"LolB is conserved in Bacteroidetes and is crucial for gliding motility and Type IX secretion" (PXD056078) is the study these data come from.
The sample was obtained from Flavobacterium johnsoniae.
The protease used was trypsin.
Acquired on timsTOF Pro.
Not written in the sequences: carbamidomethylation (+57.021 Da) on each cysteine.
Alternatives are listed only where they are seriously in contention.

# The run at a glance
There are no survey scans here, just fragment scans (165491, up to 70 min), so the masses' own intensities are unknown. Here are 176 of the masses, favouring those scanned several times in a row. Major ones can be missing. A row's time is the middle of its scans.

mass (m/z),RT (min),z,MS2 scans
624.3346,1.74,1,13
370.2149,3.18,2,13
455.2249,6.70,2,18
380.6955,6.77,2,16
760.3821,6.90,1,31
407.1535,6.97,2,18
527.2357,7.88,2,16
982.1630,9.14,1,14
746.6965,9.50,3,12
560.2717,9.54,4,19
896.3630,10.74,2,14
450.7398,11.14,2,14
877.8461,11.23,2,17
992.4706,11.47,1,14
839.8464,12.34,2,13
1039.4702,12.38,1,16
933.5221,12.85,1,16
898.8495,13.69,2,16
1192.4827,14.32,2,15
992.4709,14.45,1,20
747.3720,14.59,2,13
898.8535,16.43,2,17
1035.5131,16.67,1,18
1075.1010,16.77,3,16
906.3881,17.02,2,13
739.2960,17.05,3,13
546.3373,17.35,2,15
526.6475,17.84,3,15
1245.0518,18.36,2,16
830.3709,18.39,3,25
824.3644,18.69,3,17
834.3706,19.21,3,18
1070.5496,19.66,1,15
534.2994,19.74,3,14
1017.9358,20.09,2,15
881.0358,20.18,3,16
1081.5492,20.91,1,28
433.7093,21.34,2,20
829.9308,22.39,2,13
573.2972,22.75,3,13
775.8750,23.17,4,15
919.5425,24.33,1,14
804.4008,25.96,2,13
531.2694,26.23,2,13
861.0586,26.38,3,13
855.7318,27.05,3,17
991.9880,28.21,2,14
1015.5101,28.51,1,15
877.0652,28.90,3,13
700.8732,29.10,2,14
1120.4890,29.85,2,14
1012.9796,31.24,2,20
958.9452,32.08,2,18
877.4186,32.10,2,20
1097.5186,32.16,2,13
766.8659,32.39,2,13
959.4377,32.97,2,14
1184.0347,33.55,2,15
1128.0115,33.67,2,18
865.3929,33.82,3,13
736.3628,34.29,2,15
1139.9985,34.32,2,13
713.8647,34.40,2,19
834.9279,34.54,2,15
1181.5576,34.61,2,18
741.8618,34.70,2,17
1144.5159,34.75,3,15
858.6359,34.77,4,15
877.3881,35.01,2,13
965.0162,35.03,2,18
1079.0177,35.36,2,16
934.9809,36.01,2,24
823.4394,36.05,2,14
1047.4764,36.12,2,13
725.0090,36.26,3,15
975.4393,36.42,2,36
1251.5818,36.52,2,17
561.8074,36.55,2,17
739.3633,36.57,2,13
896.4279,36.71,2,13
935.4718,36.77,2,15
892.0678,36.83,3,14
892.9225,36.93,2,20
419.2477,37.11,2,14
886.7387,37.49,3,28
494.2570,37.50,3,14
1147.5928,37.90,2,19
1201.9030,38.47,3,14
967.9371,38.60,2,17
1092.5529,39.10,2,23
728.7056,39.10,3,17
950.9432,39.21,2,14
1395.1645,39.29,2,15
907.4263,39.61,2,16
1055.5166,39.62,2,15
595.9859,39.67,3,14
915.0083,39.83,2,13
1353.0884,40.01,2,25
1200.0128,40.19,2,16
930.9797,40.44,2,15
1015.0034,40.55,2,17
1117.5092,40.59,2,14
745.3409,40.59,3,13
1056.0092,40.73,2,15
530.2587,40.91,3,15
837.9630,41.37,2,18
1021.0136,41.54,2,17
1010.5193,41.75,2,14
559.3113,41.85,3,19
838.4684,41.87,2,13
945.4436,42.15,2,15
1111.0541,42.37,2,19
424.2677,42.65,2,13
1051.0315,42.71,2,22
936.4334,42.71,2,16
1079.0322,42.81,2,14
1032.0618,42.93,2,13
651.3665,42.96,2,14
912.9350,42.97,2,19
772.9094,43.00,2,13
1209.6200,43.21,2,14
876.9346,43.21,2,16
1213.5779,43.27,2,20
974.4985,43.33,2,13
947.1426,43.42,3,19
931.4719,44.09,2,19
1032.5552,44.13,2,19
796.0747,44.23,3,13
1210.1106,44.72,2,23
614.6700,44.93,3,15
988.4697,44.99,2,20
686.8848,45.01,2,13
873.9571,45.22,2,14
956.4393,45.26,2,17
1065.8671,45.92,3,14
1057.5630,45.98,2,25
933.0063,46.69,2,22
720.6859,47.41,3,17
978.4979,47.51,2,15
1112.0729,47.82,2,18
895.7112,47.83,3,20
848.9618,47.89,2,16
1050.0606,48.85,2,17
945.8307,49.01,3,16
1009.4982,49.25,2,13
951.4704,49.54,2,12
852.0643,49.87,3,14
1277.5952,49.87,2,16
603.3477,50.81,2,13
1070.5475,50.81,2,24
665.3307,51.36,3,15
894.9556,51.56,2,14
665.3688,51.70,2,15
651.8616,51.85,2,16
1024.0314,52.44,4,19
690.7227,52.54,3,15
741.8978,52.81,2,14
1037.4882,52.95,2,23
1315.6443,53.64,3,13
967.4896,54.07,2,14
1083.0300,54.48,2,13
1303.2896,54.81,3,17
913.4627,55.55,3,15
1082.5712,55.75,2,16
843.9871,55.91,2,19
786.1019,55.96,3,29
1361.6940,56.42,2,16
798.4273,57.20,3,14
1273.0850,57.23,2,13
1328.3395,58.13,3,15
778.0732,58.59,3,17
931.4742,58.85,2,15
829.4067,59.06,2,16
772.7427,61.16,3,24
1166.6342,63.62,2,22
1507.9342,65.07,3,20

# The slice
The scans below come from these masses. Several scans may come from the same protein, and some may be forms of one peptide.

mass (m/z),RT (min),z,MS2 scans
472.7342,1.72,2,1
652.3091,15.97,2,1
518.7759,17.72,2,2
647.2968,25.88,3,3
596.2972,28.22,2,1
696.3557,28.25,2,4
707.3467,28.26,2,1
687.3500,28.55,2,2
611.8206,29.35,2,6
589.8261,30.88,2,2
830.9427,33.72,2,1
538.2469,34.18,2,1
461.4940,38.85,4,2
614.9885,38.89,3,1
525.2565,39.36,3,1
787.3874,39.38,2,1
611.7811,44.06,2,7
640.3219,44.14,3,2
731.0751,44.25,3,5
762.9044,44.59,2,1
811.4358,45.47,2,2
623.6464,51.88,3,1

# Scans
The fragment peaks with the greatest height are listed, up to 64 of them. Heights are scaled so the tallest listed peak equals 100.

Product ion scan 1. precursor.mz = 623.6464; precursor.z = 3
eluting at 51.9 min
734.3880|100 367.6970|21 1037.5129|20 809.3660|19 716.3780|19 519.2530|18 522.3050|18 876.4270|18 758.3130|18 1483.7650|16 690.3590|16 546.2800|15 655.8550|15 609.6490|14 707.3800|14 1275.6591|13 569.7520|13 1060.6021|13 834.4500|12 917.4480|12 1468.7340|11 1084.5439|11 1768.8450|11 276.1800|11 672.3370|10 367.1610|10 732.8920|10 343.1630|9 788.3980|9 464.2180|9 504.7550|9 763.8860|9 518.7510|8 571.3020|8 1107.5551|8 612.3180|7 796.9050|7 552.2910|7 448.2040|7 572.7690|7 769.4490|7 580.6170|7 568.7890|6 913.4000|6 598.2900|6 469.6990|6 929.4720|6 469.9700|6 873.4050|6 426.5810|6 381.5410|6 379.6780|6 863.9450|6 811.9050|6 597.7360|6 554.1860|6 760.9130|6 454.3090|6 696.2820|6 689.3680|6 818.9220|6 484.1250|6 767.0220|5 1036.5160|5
First choice: VDQSELILNVPDFVTR and an aluminium ion in place of three protons (+23.958 Da), position not fixed by the fragments
P(correct): 0.40
Lower-ranked matches: something unlisted, probability 0.60
From: Porin (Fjoh_1926, A5FIK3), if the peptide is right
Marked peaks: 343.1630 (b3), 367.6970 (y6++), 484.1250 (int DQSE[+23.9581]), 522.3050 (y4), 552.2910 (y14+++), 696.2820 (b6), 716.3780 (y6-H2O), 734.3880 (y6), 809.3660 (b7), 818.9220 (y14-H2O++), 876.4270 (y15-H2O++)

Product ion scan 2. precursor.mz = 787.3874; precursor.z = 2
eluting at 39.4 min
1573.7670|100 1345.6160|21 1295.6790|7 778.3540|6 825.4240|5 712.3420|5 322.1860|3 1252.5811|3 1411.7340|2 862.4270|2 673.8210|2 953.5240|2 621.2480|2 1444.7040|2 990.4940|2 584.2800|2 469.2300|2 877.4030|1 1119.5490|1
First choice: YDLNDKIQFDFR
P(correct): 0.99
From: Porin (Fjoh_1926, A5FIK3)
Marked peaks: 322.1860 (y2), 584.2800 (y4), 621.2480 (b5), 712.3420 (y5), 825.4240 (y6), 862.4270 (b7), 953.5240 (y7), 990.4940 (b8), 1119.5490 (b9-H2O), 1252.5811 (b10), 1295.6790 (y10), 1573.7670 (parent)

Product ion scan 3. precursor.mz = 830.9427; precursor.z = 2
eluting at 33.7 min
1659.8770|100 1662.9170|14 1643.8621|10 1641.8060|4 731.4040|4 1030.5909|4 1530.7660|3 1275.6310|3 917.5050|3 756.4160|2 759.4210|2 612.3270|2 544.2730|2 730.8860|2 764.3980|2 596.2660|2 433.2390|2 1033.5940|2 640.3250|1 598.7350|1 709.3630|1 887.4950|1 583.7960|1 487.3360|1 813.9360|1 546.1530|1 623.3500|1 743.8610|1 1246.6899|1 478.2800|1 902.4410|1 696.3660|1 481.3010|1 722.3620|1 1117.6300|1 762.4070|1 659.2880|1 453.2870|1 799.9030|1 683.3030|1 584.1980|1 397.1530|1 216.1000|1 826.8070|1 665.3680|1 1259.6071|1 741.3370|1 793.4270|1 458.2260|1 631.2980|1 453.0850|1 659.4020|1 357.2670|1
First choice: SITNQSLSDLDAKLR
P(correct): 0.90
From: Porin (Fjoh_1926, A5FIK3)
Marked peaks: 487.3360 (y4), 544.2730 (b5), 623.3500 (y11++), 631.2980 (b6), 722.3620 (y13-NH3++), 730.8860 (y13++), 917.5050 (y8), 1030.5909 (y9), 1117.6300 (y10)

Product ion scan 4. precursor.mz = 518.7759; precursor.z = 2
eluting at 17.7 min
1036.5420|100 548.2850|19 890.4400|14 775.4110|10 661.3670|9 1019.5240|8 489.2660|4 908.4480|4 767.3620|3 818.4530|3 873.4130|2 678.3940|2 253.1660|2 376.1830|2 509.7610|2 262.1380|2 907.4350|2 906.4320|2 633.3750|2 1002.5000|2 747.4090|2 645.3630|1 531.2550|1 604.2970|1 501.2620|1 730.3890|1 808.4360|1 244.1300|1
First choice: LRYDLNDK
P(correct): 0.99
From: Porin (Fjoh_1926, A5FIK3)
Marked peaks: 244.1300 (y2-H2O), 253.1660 (b2-NH3), 262.1380 (y2), 376.1830 (y3), 489.2660 (y4), 531.2550 (b4-NH3), 548.2850 (b4), 604.2970 (y5), 633.3750 (a5), 661.3670 (b5), 767.3620 (y6), 775.4110 (b6), 873.4130 (b7-NH3), 890.4400 (b7), 906.4320 (y7-NH3), 907.4350 (y7-NH3 13C), 1036.5420 (parent)

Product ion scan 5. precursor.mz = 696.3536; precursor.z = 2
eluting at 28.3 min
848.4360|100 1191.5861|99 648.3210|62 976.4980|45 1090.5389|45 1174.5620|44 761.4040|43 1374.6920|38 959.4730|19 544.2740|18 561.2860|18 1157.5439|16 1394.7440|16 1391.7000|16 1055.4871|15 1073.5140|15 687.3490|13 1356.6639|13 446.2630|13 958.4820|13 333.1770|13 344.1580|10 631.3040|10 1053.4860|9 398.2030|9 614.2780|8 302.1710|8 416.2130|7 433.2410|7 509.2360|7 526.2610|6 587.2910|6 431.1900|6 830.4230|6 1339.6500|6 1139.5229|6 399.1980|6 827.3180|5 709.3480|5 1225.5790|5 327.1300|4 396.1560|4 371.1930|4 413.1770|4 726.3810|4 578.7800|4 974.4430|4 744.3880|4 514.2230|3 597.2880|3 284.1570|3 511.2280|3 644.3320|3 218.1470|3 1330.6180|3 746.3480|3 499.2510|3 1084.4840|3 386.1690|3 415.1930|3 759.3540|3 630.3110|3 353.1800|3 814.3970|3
Against scan 3, the neutral mass is about 269.18 Da lighter. The peaks in common include scan 3's b5 and b6. Shifted by that mass: scan 3's y8 to 648.3210 (y6 here), y9 to 761.4040 (y7 here), y10 to 848.4360 (y8 here).
First choice: SITNQSLSDLDAK
P(correct): 0.99
From: Porin (Fjoh_1926, A5FIK3)
Marked peaks: 218.1470 (y2), 284.1570 (b3-H2O), 302.1710 (b3), 333.1770 (y3), 344.1580 (int TNQ), 398.2030 (b4-H2O), 416.2130 (b4), 431.1900 (int TNQS), 446.2630 (y4), 526.2610 (b5-H2O), 544.2740 (b5), 561.2860 (y5), 587.2910 (y11-H2O++), 614.2780 (b6-NH3), 630.3110 (y6-H2O), 631.3040 (b6), 648.3210 (y6), 687.3490 (parent-H2O++), 726.3810 (b7-H2O), 744.3880 (b7), 761.4040 (y7), 814.3970 (b8-NH3), 830.4230 (y8-H2O), 848.4360 (y8), 958.4820 (y9-H2O), 959.4730 (y9-NH3), 976.4980 (y9), 1073.5140 (y10-NH3), 1090.5389 (y10), 1174.5620 (b11), 1191.5861 (y11), 1391.7000 (parent)

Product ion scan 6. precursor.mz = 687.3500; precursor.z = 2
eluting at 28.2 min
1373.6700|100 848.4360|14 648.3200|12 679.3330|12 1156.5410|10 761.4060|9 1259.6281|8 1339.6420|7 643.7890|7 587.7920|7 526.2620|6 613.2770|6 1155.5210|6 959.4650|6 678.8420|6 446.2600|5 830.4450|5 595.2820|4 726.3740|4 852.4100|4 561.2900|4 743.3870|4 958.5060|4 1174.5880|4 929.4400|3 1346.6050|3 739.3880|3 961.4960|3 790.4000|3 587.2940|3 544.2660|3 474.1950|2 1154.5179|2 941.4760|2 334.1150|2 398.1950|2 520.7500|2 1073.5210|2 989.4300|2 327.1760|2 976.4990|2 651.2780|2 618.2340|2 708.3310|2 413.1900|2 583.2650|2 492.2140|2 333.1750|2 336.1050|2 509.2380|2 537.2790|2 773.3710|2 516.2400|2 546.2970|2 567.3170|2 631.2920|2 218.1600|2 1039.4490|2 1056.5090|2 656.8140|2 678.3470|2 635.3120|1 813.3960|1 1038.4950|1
Against scan 5, this peptide measures about 18.01 Da lighter. The peaks in common include that scan's y3, y4, y5, y6, y7, y8 and y9. Shifted by that mass: that scan's b5 to 526.2620, b7 to 726.3740, b11 to 1156.5410.
First choice: SIT[-18.0106]NQSLSDLDAK
P(correct): 0.75
Lower-ranked matches: S[-18.0106]ITNQSLSDLDAK, probability 0.10
From: Porin (Fjoh_1926, A5FIK3)
Marked peaks (top candidate): 333.1750 (y3), 446.2600 (y4), 509.2380 (b5-NH3), 526.2620 (b5), 544.2660 (y5-NH3), 561.2900 (y5), 587.2940 (y11++), 595.2820 (b6-H2O), 631.2920 (y6-NH3), 635.3120 (y12-NH3++), 648.3200 (y6), 678.3470 (parent-H2O++), 678.8420 (parent-NH3++), 726.3740 (b7), 743.3870 (y7-H2O), 761.4060 (y7), 813.3960 (b8), 848.4360 (y8), 959.4650 (y9-NH3), 976.4990 (y9), 1073.5210 (y10-NH3), 1156.5410 (b11)

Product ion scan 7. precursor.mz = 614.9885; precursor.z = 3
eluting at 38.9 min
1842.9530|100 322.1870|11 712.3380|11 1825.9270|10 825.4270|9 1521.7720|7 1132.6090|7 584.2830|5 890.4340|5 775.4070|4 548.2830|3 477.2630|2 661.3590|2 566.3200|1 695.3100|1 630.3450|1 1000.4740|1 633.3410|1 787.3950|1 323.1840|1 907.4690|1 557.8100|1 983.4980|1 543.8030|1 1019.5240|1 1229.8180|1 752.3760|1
Compared with scan 2, this peptide measures about 269.18 Da heavier. Recurring here: scan 2's y2, y4, y5 and y6. Shifted by that mass: scan 2's b5 to 890.4340 (b7 here), b10 to 1521.7720 (b12 here).
First choice: LRYDLNDKIQFDFR
P(correct): 0.99
From: Porin (Fjoh_1926, A5FIK3)
Marked peaks: 322.1870 (y2), 477.2630 (y7++), 548.2830 (b4), 566.3200 (b9++), 584.2830 (y4), 630.3450 (b10++), 661.3590 (b5), 695.3100 (y5-NH3), 712.3380 (y5), 752.3760 (b12-H2O++), 775.4070 (b6), 787.3950 (y12++), 825.4270 (y6), 890.4340 (b7), 1521.7720 (b12), 1842.9530 (parent)

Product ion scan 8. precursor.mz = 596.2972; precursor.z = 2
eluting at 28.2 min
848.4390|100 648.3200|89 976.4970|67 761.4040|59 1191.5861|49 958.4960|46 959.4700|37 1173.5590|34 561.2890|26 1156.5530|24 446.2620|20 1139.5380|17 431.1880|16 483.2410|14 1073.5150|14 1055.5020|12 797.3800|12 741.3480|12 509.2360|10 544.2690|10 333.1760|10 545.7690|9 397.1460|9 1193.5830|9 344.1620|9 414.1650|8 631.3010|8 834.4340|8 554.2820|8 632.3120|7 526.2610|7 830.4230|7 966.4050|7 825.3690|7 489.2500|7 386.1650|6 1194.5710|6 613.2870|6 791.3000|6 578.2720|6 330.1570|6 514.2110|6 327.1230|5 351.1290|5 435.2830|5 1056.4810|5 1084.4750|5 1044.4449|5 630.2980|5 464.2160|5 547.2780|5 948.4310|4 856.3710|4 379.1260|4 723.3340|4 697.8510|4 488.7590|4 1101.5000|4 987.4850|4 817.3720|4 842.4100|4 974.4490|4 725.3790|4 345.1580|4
Against scan 5, this peptide measures about 200.11 Da lighter. The peaks in common include that scan's y3, y4, y5, y6, y7, y8 and y9. Moved by the same mass: scan 5's b5 to 344.1620 (b3 here), b6 to 431.1880 (b4 here), b7 to 544.2690 (b5 here), b11 to 974.4490 (b9 here).
First choice: TNQSLSDLDAK
P(correct): 0.99
From: Porin (Fjoh_1926, A5FIK3)
Marked peaks: 333.1760 (y3), 344.1620 (b3), 414.1650 (b4-NH3), 431.1880 (b4), 446.2620 (y4), 488.7590 (y9++), 526.2610 (b5-H2O), 544.2690 (b5), 545.7690 (y10++), 561.2890 (y5), 613.2870 (b6-H2O), 630.2980 (y6-H2O), 631.3010 (b6), 648.3200 (y6), 761.4040 (y7), 830.4230 (y8-H2O), 848.4390 (y8), 958.4960 (y9-H2O), 959.4700 (y9-NH3), 974.4490 (b9), 976.4970 (y9), 1073.5150 (y10-NH3), 1191.5861 (parent)

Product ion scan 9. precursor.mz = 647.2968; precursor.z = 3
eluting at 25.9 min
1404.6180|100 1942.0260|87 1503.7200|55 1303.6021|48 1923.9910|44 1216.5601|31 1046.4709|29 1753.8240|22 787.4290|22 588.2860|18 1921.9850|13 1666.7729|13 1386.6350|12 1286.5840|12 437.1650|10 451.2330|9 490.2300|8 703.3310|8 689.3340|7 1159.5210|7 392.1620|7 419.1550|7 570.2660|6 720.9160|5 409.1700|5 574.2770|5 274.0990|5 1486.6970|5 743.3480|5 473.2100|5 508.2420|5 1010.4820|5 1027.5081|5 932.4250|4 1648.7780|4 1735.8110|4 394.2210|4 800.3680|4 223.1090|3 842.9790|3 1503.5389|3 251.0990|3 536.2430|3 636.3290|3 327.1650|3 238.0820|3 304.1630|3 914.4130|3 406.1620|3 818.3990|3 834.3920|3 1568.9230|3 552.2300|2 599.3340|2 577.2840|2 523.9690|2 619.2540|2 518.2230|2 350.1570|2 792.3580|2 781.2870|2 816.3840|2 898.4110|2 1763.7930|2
First choice: GESYVTSGINDQTHFER
P(correct): 0.99
From: Porin (Fjoh_1926, A5FIK3)
Marked peaks: 274.0990 (b3), 304.1630 (y2), 409.1700 (a4), 419.1550 (b4-H2O), 437.1650 (b4), 451.2330 (y3), 508.2420 (a5), 518.2230 (b5-H2O), 536.2430 (b5), 588.2860 (y4), 689.3340 (y5), 743.3480 (y13-H2O++), 800.3680 (y6-NH3), 914.4130 (y7-H2O), 932.4250 (y7), 1046.4709 (y8), 1216.5601 (y10), 1286.5840 (y11-NH3), 1303.6021 (y11), 1386.6350 (y12-H2O), 1486.6970 (y13-NH3), 1503.7200 (y13), 1648.7780 (y14-H2O), 1666.7729 (y14), 1735.8110 (y15-H2O), 1753.8240 (y15)

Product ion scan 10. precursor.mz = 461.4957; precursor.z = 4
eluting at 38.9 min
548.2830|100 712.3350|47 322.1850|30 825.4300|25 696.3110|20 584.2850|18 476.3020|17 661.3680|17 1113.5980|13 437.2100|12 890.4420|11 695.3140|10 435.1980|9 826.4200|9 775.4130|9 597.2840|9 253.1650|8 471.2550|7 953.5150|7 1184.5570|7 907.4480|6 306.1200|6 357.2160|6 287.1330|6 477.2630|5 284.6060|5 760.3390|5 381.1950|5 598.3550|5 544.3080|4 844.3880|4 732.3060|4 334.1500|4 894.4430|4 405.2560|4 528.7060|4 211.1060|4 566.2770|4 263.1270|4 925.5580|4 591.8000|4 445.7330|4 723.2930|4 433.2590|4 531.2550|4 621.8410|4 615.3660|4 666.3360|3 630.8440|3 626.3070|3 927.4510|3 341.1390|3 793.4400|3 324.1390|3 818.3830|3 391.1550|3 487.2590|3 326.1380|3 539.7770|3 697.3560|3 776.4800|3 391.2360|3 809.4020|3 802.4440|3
The same neutral mass as scan 7, in a different charge state and at about the same time. Recurring here: scan 7's b5, b6, b7, y2, y4, y5, y6 and y7++.
First choice: LRYDLNDKIQFDFR
P(correct): 0.99
From: Porin (Fjoh_1926, A5FIK3)
Marked peaks: 253.1650 (b2-NH3), 322.1850 (y2), 357.2160 (int DKI), 405.2560 (a3), 433.2590 (b3), 435.1980 (int RYD), 437.2100 (y3), 471.2550 (int LNDK), 477.2630 (y7++), 531.2550 (b4-NH3), 548.2830 (b4), 566.2770 (y4-H2O), 584.2850 (y4), 591.8000 (y9++), 661.3680 (b5), 695.3140 (y5-NH3), 712.3350 (y5), 775.4130 (b6), 825.4300 (y6), 826.4200 (b13-NH3++), 890.4420 (b7), 953.5150 (y7), 1113.5980 (b9-H2O)

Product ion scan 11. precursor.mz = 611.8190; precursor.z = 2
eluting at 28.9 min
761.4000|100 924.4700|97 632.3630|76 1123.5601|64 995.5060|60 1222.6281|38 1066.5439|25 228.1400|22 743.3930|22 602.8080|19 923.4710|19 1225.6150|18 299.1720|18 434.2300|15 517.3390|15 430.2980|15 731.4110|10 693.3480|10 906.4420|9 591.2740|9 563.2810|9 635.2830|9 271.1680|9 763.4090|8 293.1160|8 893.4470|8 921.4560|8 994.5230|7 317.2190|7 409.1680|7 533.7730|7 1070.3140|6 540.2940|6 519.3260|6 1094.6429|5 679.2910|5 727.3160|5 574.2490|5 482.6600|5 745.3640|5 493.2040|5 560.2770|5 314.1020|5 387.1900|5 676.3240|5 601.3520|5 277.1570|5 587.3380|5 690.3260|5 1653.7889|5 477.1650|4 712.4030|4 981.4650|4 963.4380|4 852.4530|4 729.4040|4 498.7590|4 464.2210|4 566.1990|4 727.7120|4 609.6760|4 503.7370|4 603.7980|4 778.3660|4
First choice: VGAAYEN[+0.9840]SLLGK
P(correct): 0.99
From: Porin (Fjoh_1926, A5FIK3)
Marked peaks: 293.1160 (int YE), 299.1720 (b4), 317.2190 (y3), 430.2980 (y4), 517.3390 (y5), 533.7730 (y10++), 563.2810 (a6), 591.2740 (b6), 602.8080 (parent-H2O++), 632.3630 (y6), 743.3930 (y7-H2O), 761.4000 (y7), 906.4420 (y8-H2O), 924.4700 (y8), 995.5060 (y9), 1066.5439 (y10), 1123.5601 (y11), 1222.6281 (parent)

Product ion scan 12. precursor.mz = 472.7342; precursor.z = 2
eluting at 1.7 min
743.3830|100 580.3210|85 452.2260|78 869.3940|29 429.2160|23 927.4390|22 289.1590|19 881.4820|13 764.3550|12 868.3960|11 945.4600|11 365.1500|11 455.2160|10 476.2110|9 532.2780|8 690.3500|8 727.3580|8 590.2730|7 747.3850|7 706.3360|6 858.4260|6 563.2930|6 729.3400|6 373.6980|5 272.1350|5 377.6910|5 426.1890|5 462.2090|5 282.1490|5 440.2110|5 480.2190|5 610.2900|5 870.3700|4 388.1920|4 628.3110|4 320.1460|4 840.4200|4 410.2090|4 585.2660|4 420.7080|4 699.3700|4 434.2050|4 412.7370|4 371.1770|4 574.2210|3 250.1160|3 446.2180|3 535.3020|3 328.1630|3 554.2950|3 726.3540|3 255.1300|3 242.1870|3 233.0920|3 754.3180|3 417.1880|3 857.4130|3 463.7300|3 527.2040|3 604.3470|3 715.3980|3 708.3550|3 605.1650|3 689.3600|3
First choice: SNYKYNR
P(correct): 0.99
From: Porin (Fjoh_1926, A5FIK3)
Marked peaks: 272.1350 (y2-NH3), 282.1490 (y4-NH3++), 289.1590 (y2), 320.1460 (b5-NH3++), 365.1500 (b3), 420.7080 (y6-NH3++), 429.2160 (y6++), 452.2260 (y3), 463.7300 (parent-H2O++), 476.2110 (b4-NH3), 563.2930 (y4-NH3), 580.3210 (y4), 726.3540 (y5-NH3), 743.3830 (y5), 857.4130 (y6)

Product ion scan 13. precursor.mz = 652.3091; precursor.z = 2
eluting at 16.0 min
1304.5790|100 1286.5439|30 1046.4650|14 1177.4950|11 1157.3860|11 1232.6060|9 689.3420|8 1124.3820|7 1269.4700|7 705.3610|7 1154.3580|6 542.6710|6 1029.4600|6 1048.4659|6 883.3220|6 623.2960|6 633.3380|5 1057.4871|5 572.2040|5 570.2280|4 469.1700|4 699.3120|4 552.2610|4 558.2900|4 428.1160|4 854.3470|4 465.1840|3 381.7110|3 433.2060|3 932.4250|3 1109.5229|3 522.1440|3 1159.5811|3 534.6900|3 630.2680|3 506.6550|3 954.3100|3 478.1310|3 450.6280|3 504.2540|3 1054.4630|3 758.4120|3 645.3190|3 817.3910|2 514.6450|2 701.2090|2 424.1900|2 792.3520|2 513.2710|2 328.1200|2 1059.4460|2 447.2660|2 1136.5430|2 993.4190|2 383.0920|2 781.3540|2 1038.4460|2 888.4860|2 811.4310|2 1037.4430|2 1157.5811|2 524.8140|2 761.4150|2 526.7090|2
Relative to scan 9, the neutral mass is about 636.26 Da lighter. Shared peaks include that scan's y5, y7 and y8.
First choice: SGINDQTHFER
P(correct): 0.70
Lower-ranked matches: something unlisted, probability 0.30
From: Porin (Fjoh_1926, A5FIK3), if the peptide is right
Marked peaks: 689.3420 (y5), 817.3910 (y6), 932.4250 (y7), 1046.4650 (y8)

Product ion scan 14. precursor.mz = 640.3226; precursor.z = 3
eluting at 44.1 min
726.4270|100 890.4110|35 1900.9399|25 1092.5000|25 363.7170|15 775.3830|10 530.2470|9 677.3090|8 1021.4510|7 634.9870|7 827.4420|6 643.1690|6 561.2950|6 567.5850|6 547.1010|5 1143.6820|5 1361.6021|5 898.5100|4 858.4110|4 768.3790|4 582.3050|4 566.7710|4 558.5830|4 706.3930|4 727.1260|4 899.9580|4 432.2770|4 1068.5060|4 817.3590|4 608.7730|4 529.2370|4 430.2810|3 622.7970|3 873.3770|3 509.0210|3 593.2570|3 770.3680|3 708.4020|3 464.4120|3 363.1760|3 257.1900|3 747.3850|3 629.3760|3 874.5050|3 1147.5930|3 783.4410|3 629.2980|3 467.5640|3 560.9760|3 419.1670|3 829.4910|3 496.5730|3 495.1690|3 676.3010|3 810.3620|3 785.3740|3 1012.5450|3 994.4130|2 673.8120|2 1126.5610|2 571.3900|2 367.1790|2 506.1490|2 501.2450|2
First choice: DHLYFVDMATPAQAALR
P(correct): 0.99
From: Porin (Fjoh_1926, A5FIK3)
Marked peaks: 363.7170 (y7++), 430.2810 (y4), 501.2450 (a4), 529.2370 (b4), 629.3760 (y6), 676.3010 (b5), 726.4270 (y7), 747.3850 (a6), 768.3790 (y14-H2O++), 775.3830 (b6), 890.4110 (b7), 898.5100 (y9), 1021.4510 (b8), 1092.5000 (b9), 1126.5610 (y11-H2O), 1361.6021 (b12)

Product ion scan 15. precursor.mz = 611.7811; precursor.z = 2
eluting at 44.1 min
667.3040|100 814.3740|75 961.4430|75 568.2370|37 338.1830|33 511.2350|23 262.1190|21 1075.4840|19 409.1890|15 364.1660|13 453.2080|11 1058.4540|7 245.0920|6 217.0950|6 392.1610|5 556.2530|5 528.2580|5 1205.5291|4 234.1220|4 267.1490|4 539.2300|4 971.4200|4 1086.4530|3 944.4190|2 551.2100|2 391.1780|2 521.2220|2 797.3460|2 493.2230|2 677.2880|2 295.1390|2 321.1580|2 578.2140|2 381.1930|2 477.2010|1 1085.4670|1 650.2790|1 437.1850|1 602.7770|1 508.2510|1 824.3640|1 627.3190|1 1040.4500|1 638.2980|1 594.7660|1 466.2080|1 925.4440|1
First choice: FNFFVDDYR
P(correct): 0.99
From: Porin (Fjoh_1926, A5FIK3)
Marked peaks: 234.1220 (a2), 245.0920 (b2-NH3), 262.1190 (b2), 321.1580 (y2-NH3), 338.1830 (y2), 381.1930 (a3), 391.1780 (b3-H2O), 392.1610 (b3-NH3), 409.1890 (b3), 453.2080 (y3), 477.2010 (int FVDD), 528.2580 (a4), 539.2300 (b4-NH3), 551.2100 (y4-NH3), 556.2530 (b4), 568.2370 (y4), 602.7770 (parent-H2O++), 638.2980 (b5-NH3), 650.2790 (y5-NH3), 667.3040 (y5), 797.3460 (y6-NH3), 814.3740 (y6), 944.4190 (y7-NH3), 961.4430 (y7), 1058.4540 (y8-NH3), 1075.4840 (y8)

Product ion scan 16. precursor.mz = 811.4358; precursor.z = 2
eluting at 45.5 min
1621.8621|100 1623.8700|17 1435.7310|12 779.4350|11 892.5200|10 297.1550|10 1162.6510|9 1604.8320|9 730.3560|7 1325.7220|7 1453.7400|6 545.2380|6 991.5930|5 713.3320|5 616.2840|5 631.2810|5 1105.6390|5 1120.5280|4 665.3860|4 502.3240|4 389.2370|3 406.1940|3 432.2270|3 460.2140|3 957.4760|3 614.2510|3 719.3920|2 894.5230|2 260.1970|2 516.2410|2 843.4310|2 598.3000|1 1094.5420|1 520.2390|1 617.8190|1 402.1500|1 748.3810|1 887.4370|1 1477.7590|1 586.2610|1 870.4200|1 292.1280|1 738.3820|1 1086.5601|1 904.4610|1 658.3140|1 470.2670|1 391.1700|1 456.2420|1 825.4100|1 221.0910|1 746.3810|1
First choice: PAQYGNVINYLEIK
P(correct): 0.99
From: Porin (Fjoh_1926, A5FIK3)
Marked peaks: 221.0910 (int YG), 260.1970 (y2), 292.1280 (int QY), 297.1550 (b3), 389.2370 (y3), 406.1940 (int YLE), 432.2270 (a4), 460.2140 (b4), 502.3240 (y4), 520.2390 (int NYLE), 614.2510 (b6-NH3), 631.2810 (b6), 665.3860 (y5), 713.3320 (b7-NH3), 730.3560 (b7), 779.4350 (y6), 825.4100 (b8-H2O), 843.4310 (b8), 892.5200 (y7), 957.4760 (b9), 991.5930 (y8), 1105.6390 (y9), 1120.5280 (b10), 1162.6510 (y10), 1325.7220 (y11), 1435.7310 (y12-H2O), 1453.7400 (y12), 1621.8621 (parent)

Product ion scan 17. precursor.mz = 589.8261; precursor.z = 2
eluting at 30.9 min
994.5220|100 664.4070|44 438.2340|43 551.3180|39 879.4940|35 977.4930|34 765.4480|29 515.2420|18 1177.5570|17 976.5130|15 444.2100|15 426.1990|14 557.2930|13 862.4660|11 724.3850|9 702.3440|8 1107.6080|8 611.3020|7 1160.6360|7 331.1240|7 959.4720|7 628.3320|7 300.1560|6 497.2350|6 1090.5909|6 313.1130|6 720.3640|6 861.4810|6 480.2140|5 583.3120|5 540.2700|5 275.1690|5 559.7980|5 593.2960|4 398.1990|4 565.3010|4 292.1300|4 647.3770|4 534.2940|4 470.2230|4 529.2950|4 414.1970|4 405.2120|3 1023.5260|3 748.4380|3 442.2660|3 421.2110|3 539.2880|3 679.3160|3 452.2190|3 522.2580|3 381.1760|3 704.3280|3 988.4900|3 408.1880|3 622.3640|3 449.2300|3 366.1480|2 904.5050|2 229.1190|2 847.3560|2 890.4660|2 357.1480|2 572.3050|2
First choice: ALDNTLLYQK
P(correct): 0.99
From: Porin (Fjoh_1926, A5FIK3)
Marked peaks: 229.1190 (int LD), 275.1690 (y2), 292.1300 (int YQ), 300.1560 (b3), 313.1130 (int DNT-H2O), 331.1240 (int DNT), 405.2120 (int LYQ), 414.1970 (b4), 421.2110 (y3-NH3), 438.2340 (y3), 442.2660 (int NTLL), 444.2100 (int LDNT), 497.2350 (b5-H2O), 515.2420 (b5), 534.2940 (y4-NH3), 551.3180 (y4), 611.3020 (b6-NH3), 628.3320 (b6), 647.3770 (y5-NH3), 664.4070 (y5), 724.3850 (b7-NH3), 748.4380 (y6-NH3), 765.4480 (y6), 861.4810 (y7-H2O), 862.4660 (y7-NH3), 879.4940 (y7), 976.5130 (y8-H2O), 977.4930 (y8-NH3), 994.5220 (y8), 1090.5909 (y9-NH3), 1107.6080 (y9)

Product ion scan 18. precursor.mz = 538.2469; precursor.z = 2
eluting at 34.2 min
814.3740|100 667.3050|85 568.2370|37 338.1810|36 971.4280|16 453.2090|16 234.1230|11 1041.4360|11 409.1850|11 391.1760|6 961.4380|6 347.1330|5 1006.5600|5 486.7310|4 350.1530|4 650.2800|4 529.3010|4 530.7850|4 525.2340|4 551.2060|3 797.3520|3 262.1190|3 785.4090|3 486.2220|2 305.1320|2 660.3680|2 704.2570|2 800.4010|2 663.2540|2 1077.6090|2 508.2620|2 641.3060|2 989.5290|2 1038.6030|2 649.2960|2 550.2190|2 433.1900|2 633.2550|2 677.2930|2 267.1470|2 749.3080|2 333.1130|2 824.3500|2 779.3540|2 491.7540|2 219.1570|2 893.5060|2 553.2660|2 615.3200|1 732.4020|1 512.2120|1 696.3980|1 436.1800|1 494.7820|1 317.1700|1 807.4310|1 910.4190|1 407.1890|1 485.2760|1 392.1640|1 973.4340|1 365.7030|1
Compared with scan 15, this peptide measures about 147.07 Da lighter. Shared peaks include that scan's y2, y3, y4, y5, y6 and y7. Moved by the same mass: scan 15's b3 to 262.1190 (b2 here), b4 to 409.1850 (b3 here).
First choice: NFFVDDYR
P(correct): 0.99
From: Porin (Fjoh_1926, A5FIK3)
Marked peaks: 234.1230 (a2), 262.1190 (b2), 338.1810 (y2), 391.1760 (b3-H2O), 392.1640 (b3-NH3), 409.1850 (b3), 436.1800 (y3-NH3), 453.2090 (y3), 551.2060 (y4-NH3), 568.2370 (y4), 649.2960 (y5-H2O), 650.2800 (y5-NH3), 667.3050 (y5), 797.3520 (y6-NH3), 814.3740 (y6), 961.4380 (y7)

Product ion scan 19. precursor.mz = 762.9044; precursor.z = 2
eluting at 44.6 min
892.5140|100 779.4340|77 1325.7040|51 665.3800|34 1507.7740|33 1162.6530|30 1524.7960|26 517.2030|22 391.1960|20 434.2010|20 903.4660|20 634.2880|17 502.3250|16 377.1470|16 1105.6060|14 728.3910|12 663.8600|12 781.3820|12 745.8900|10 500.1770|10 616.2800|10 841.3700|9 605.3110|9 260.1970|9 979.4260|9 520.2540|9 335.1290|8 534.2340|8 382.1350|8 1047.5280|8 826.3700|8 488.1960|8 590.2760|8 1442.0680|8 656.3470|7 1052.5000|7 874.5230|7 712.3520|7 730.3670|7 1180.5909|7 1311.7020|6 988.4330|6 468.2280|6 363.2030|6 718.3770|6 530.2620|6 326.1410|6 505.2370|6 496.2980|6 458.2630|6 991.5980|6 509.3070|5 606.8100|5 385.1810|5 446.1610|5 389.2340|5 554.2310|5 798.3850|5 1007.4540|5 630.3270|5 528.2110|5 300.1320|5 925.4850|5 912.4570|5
Against scan 16, the neutral mass is about 97.06 Da lighter. Recurring here: scan 16's y3, y4, y5, y6, y7, y8, y10 and y11.
First choice: AQYGNVINYLEIK
P(correct): 0.99
From: Porin (Fjoh_1926, A5FIK3)
Marked peaks: 260.1970 (y2), 389.2340 (y3), 391.1960 (int INY), 434.2010 (int YGNV), 496.2980 (y8++), 502.3250 (y4), 517.2030 (b5-NH3), 534.2340 (b5), 616.2800 (b6-NH3), 665.3800 (y5), 718.3770 (y12-H2O++), 779.4340 (y6), 892.5140 (y7), 991.5980 (y8), 1105.6060 (y9), 1162.6530 (y10), 1325.7040 (y11)

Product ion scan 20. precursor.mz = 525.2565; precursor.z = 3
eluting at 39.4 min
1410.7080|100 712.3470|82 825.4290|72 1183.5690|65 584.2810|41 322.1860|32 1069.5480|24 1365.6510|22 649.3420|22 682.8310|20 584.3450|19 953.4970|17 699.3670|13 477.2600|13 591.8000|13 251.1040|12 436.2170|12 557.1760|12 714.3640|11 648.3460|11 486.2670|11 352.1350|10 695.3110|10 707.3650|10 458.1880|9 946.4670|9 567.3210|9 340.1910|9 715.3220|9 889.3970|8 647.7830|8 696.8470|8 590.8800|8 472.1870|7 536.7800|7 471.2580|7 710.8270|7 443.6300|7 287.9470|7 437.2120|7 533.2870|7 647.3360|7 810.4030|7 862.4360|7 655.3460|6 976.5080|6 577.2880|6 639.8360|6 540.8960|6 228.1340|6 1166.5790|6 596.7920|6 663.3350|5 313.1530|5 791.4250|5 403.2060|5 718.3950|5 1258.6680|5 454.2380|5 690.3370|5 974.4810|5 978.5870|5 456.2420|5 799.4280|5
The same neutral mass as scan 2, in a different charge state and at about the same time. The peaks in common include that scan's b7, y2, y4, y5 and y6.
First choice: YDLNDKIQFDFR
P(correct): 0.99
From: Porin (Fjoh_1926, A5FIK3)
Marked peaks: 228.1340 (int LN), 251.1040 (a2), 322.1860 (y2), 437.2120 (y3), 458.1880 (int DLND), 471.2580 (int LNDK), 477.2600 (y7++), 584.2810 (y4), 591.8000 (y9++), 639.8360 (y10-NH3++), 648.3460 (y10++), 695.3110 (y5-NH3), 696.8470 (y11-H2O++), 712.3470 (y5), 825.4290 (y6), 862.4360 (b7), 1410.7080 (y11)

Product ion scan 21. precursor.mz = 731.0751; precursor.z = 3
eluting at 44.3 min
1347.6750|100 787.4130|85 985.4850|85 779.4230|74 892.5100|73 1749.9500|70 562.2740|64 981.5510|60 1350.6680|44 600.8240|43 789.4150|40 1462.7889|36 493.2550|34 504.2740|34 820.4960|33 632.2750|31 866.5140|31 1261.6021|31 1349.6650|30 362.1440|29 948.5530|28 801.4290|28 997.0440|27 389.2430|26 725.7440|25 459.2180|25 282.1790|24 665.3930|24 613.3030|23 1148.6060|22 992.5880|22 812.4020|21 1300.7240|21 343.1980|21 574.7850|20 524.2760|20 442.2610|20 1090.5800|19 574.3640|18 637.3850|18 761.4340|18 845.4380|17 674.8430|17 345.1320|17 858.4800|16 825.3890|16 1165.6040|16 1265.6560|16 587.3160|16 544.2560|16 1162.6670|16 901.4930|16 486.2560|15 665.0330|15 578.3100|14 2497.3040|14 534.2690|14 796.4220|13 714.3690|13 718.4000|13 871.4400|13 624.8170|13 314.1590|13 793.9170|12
Against scan 16, this peptide measures about 569.35 Da heavier. Recurring here: scan 16's y3, y5, y6, y7 and y10. Moved by the same mass: scan 16's b3 to 866.5140 (b8 here).
First choice: TQIVKPAQYGNVINYLEIK
P(correct): 0.99
From: Porin (Fjoh_1926, A5FIK3)
Marked peaks: 343.1980 (b3), 389.2430 (y3), 442.2610 (b4), 600.8240 (b11++), 665.3930 (y5), 761.4340 (y6-H2O), 779.4230 (y6), 845.4380 (b15++), 866.5140 (b8), 892.5100 (y7), 981.5510 (y17++), 1162.6670 (y10), 1749.9500 (y15)

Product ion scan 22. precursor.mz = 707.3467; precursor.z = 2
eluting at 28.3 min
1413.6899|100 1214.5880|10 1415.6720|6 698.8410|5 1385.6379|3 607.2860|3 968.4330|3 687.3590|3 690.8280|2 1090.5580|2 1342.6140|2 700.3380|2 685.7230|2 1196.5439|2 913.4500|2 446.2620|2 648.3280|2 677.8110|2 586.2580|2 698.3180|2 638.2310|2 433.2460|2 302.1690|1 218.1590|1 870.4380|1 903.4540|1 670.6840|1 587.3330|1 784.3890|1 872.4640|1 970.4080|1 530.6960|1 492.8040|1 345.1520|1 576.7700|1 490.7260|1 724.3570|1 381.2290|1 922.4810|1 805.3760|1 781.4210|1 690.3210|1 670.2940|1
First choice: SITNQSLSDLDAK with a sodium ion in place of a proton (+21.982 Da) (unlocalised)
P(correct): 0.40
Lower-ranked matches: something unlisted, probability 0.60
From: Porin (Fjoh_1926, A5FIK3), if the peptide is right
Marked peaks: 302.1690 (b3), 446.2620 (y4), 607.2860 (y11++), 670.2940 (y6), 698.8410 (parent-NH3++), 968.4330 (b9), 1196.5439 (b11), 1413.6899 (parent)

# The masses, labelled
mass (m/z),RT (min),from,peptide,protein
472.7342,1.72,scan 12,SNYKYNR,Porin (A5FIK3)
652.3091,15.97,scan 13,SGINDQTHFER (uncertain),"Porin (A5FIK3), if the peptide is right"
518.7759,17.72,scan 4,LRYDLNDK,Porin (A5FIK3)
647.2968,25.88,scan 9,GESYVTSGINDQTHFER,Porin (A5FIK3)
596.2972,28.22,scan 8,TNQSLSDLDAK,Porin (A5FIK3)
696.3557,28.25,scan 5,SITNQSLSDLDAK,Porin (A5FIK3)
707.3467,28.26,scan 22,SITNQSLSDLDAK with a sodium ion in place of a proton (+21.982 Da) (unlocalised) (only a guess),"Porin (A5FIK3), if the peptide is right"
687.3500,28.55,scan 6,SIT[-18.0106]NQSLSDLDAK (site uncertain),Porin (A5FIK3)
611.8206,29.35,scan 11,VGAAYEN[+0.9840]SLLGK,Porin (A5FIK3)
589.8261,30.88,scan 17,ALDNTLLYQK,Porin (A5FIK3)
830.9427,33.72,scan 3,SITNQSLSDLDAKLR,Porin (A5FIK3)
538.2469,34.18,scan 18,NFFVDDYR,Porin (A5FIK3)
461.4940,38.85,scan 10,LRYDLNDKIQFDFR,Porin (A5FIK3)
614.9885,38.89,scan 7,LRYDLNDKIQFDFR,Porin (A5FIK3)
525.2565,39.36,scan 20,YDLNDKIQFDFR,Porin (A5FIK3)
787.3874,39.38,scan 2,YDLNDKIQFDFR,Porin (A5FIK3)
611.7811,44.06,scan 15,FNFFVDDYR,Porin (A5FIK3)
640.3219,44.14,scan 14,DHLYFVDMATPAQAALR,Porin (A5FIK3)
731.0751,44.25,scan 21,TQIVKPAQYGNVINYLEIK,Porin (A5FIK3)
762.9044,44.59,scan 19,AQYGNVINYLEIK,Porin (A5FIK3)
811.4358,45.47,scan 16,PAQYGNVINYLEIK,Porin (A5FIK3)
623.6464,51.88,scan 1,VDQSELILNVPDFVTR with an aluminium ion in place of three protons (+23.958 Da) (unlocalised) (only a guess),"Porin (A5FIK3), if the peptide is right"

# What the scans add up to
- Scans 2, 3, 4, 5, 6, 7, 8, 9, 10, 11, 12, 14, 15, 16, 17, 18, 19, 20 and 21: 16 peptides of Porin (Fjoh_1926, A5FIK3). These scans cover residues 309-325, 330-357, 398-424, 480-515 and 526-535 of its 657 residues. Scans 1, 13 and 22 may belong here too.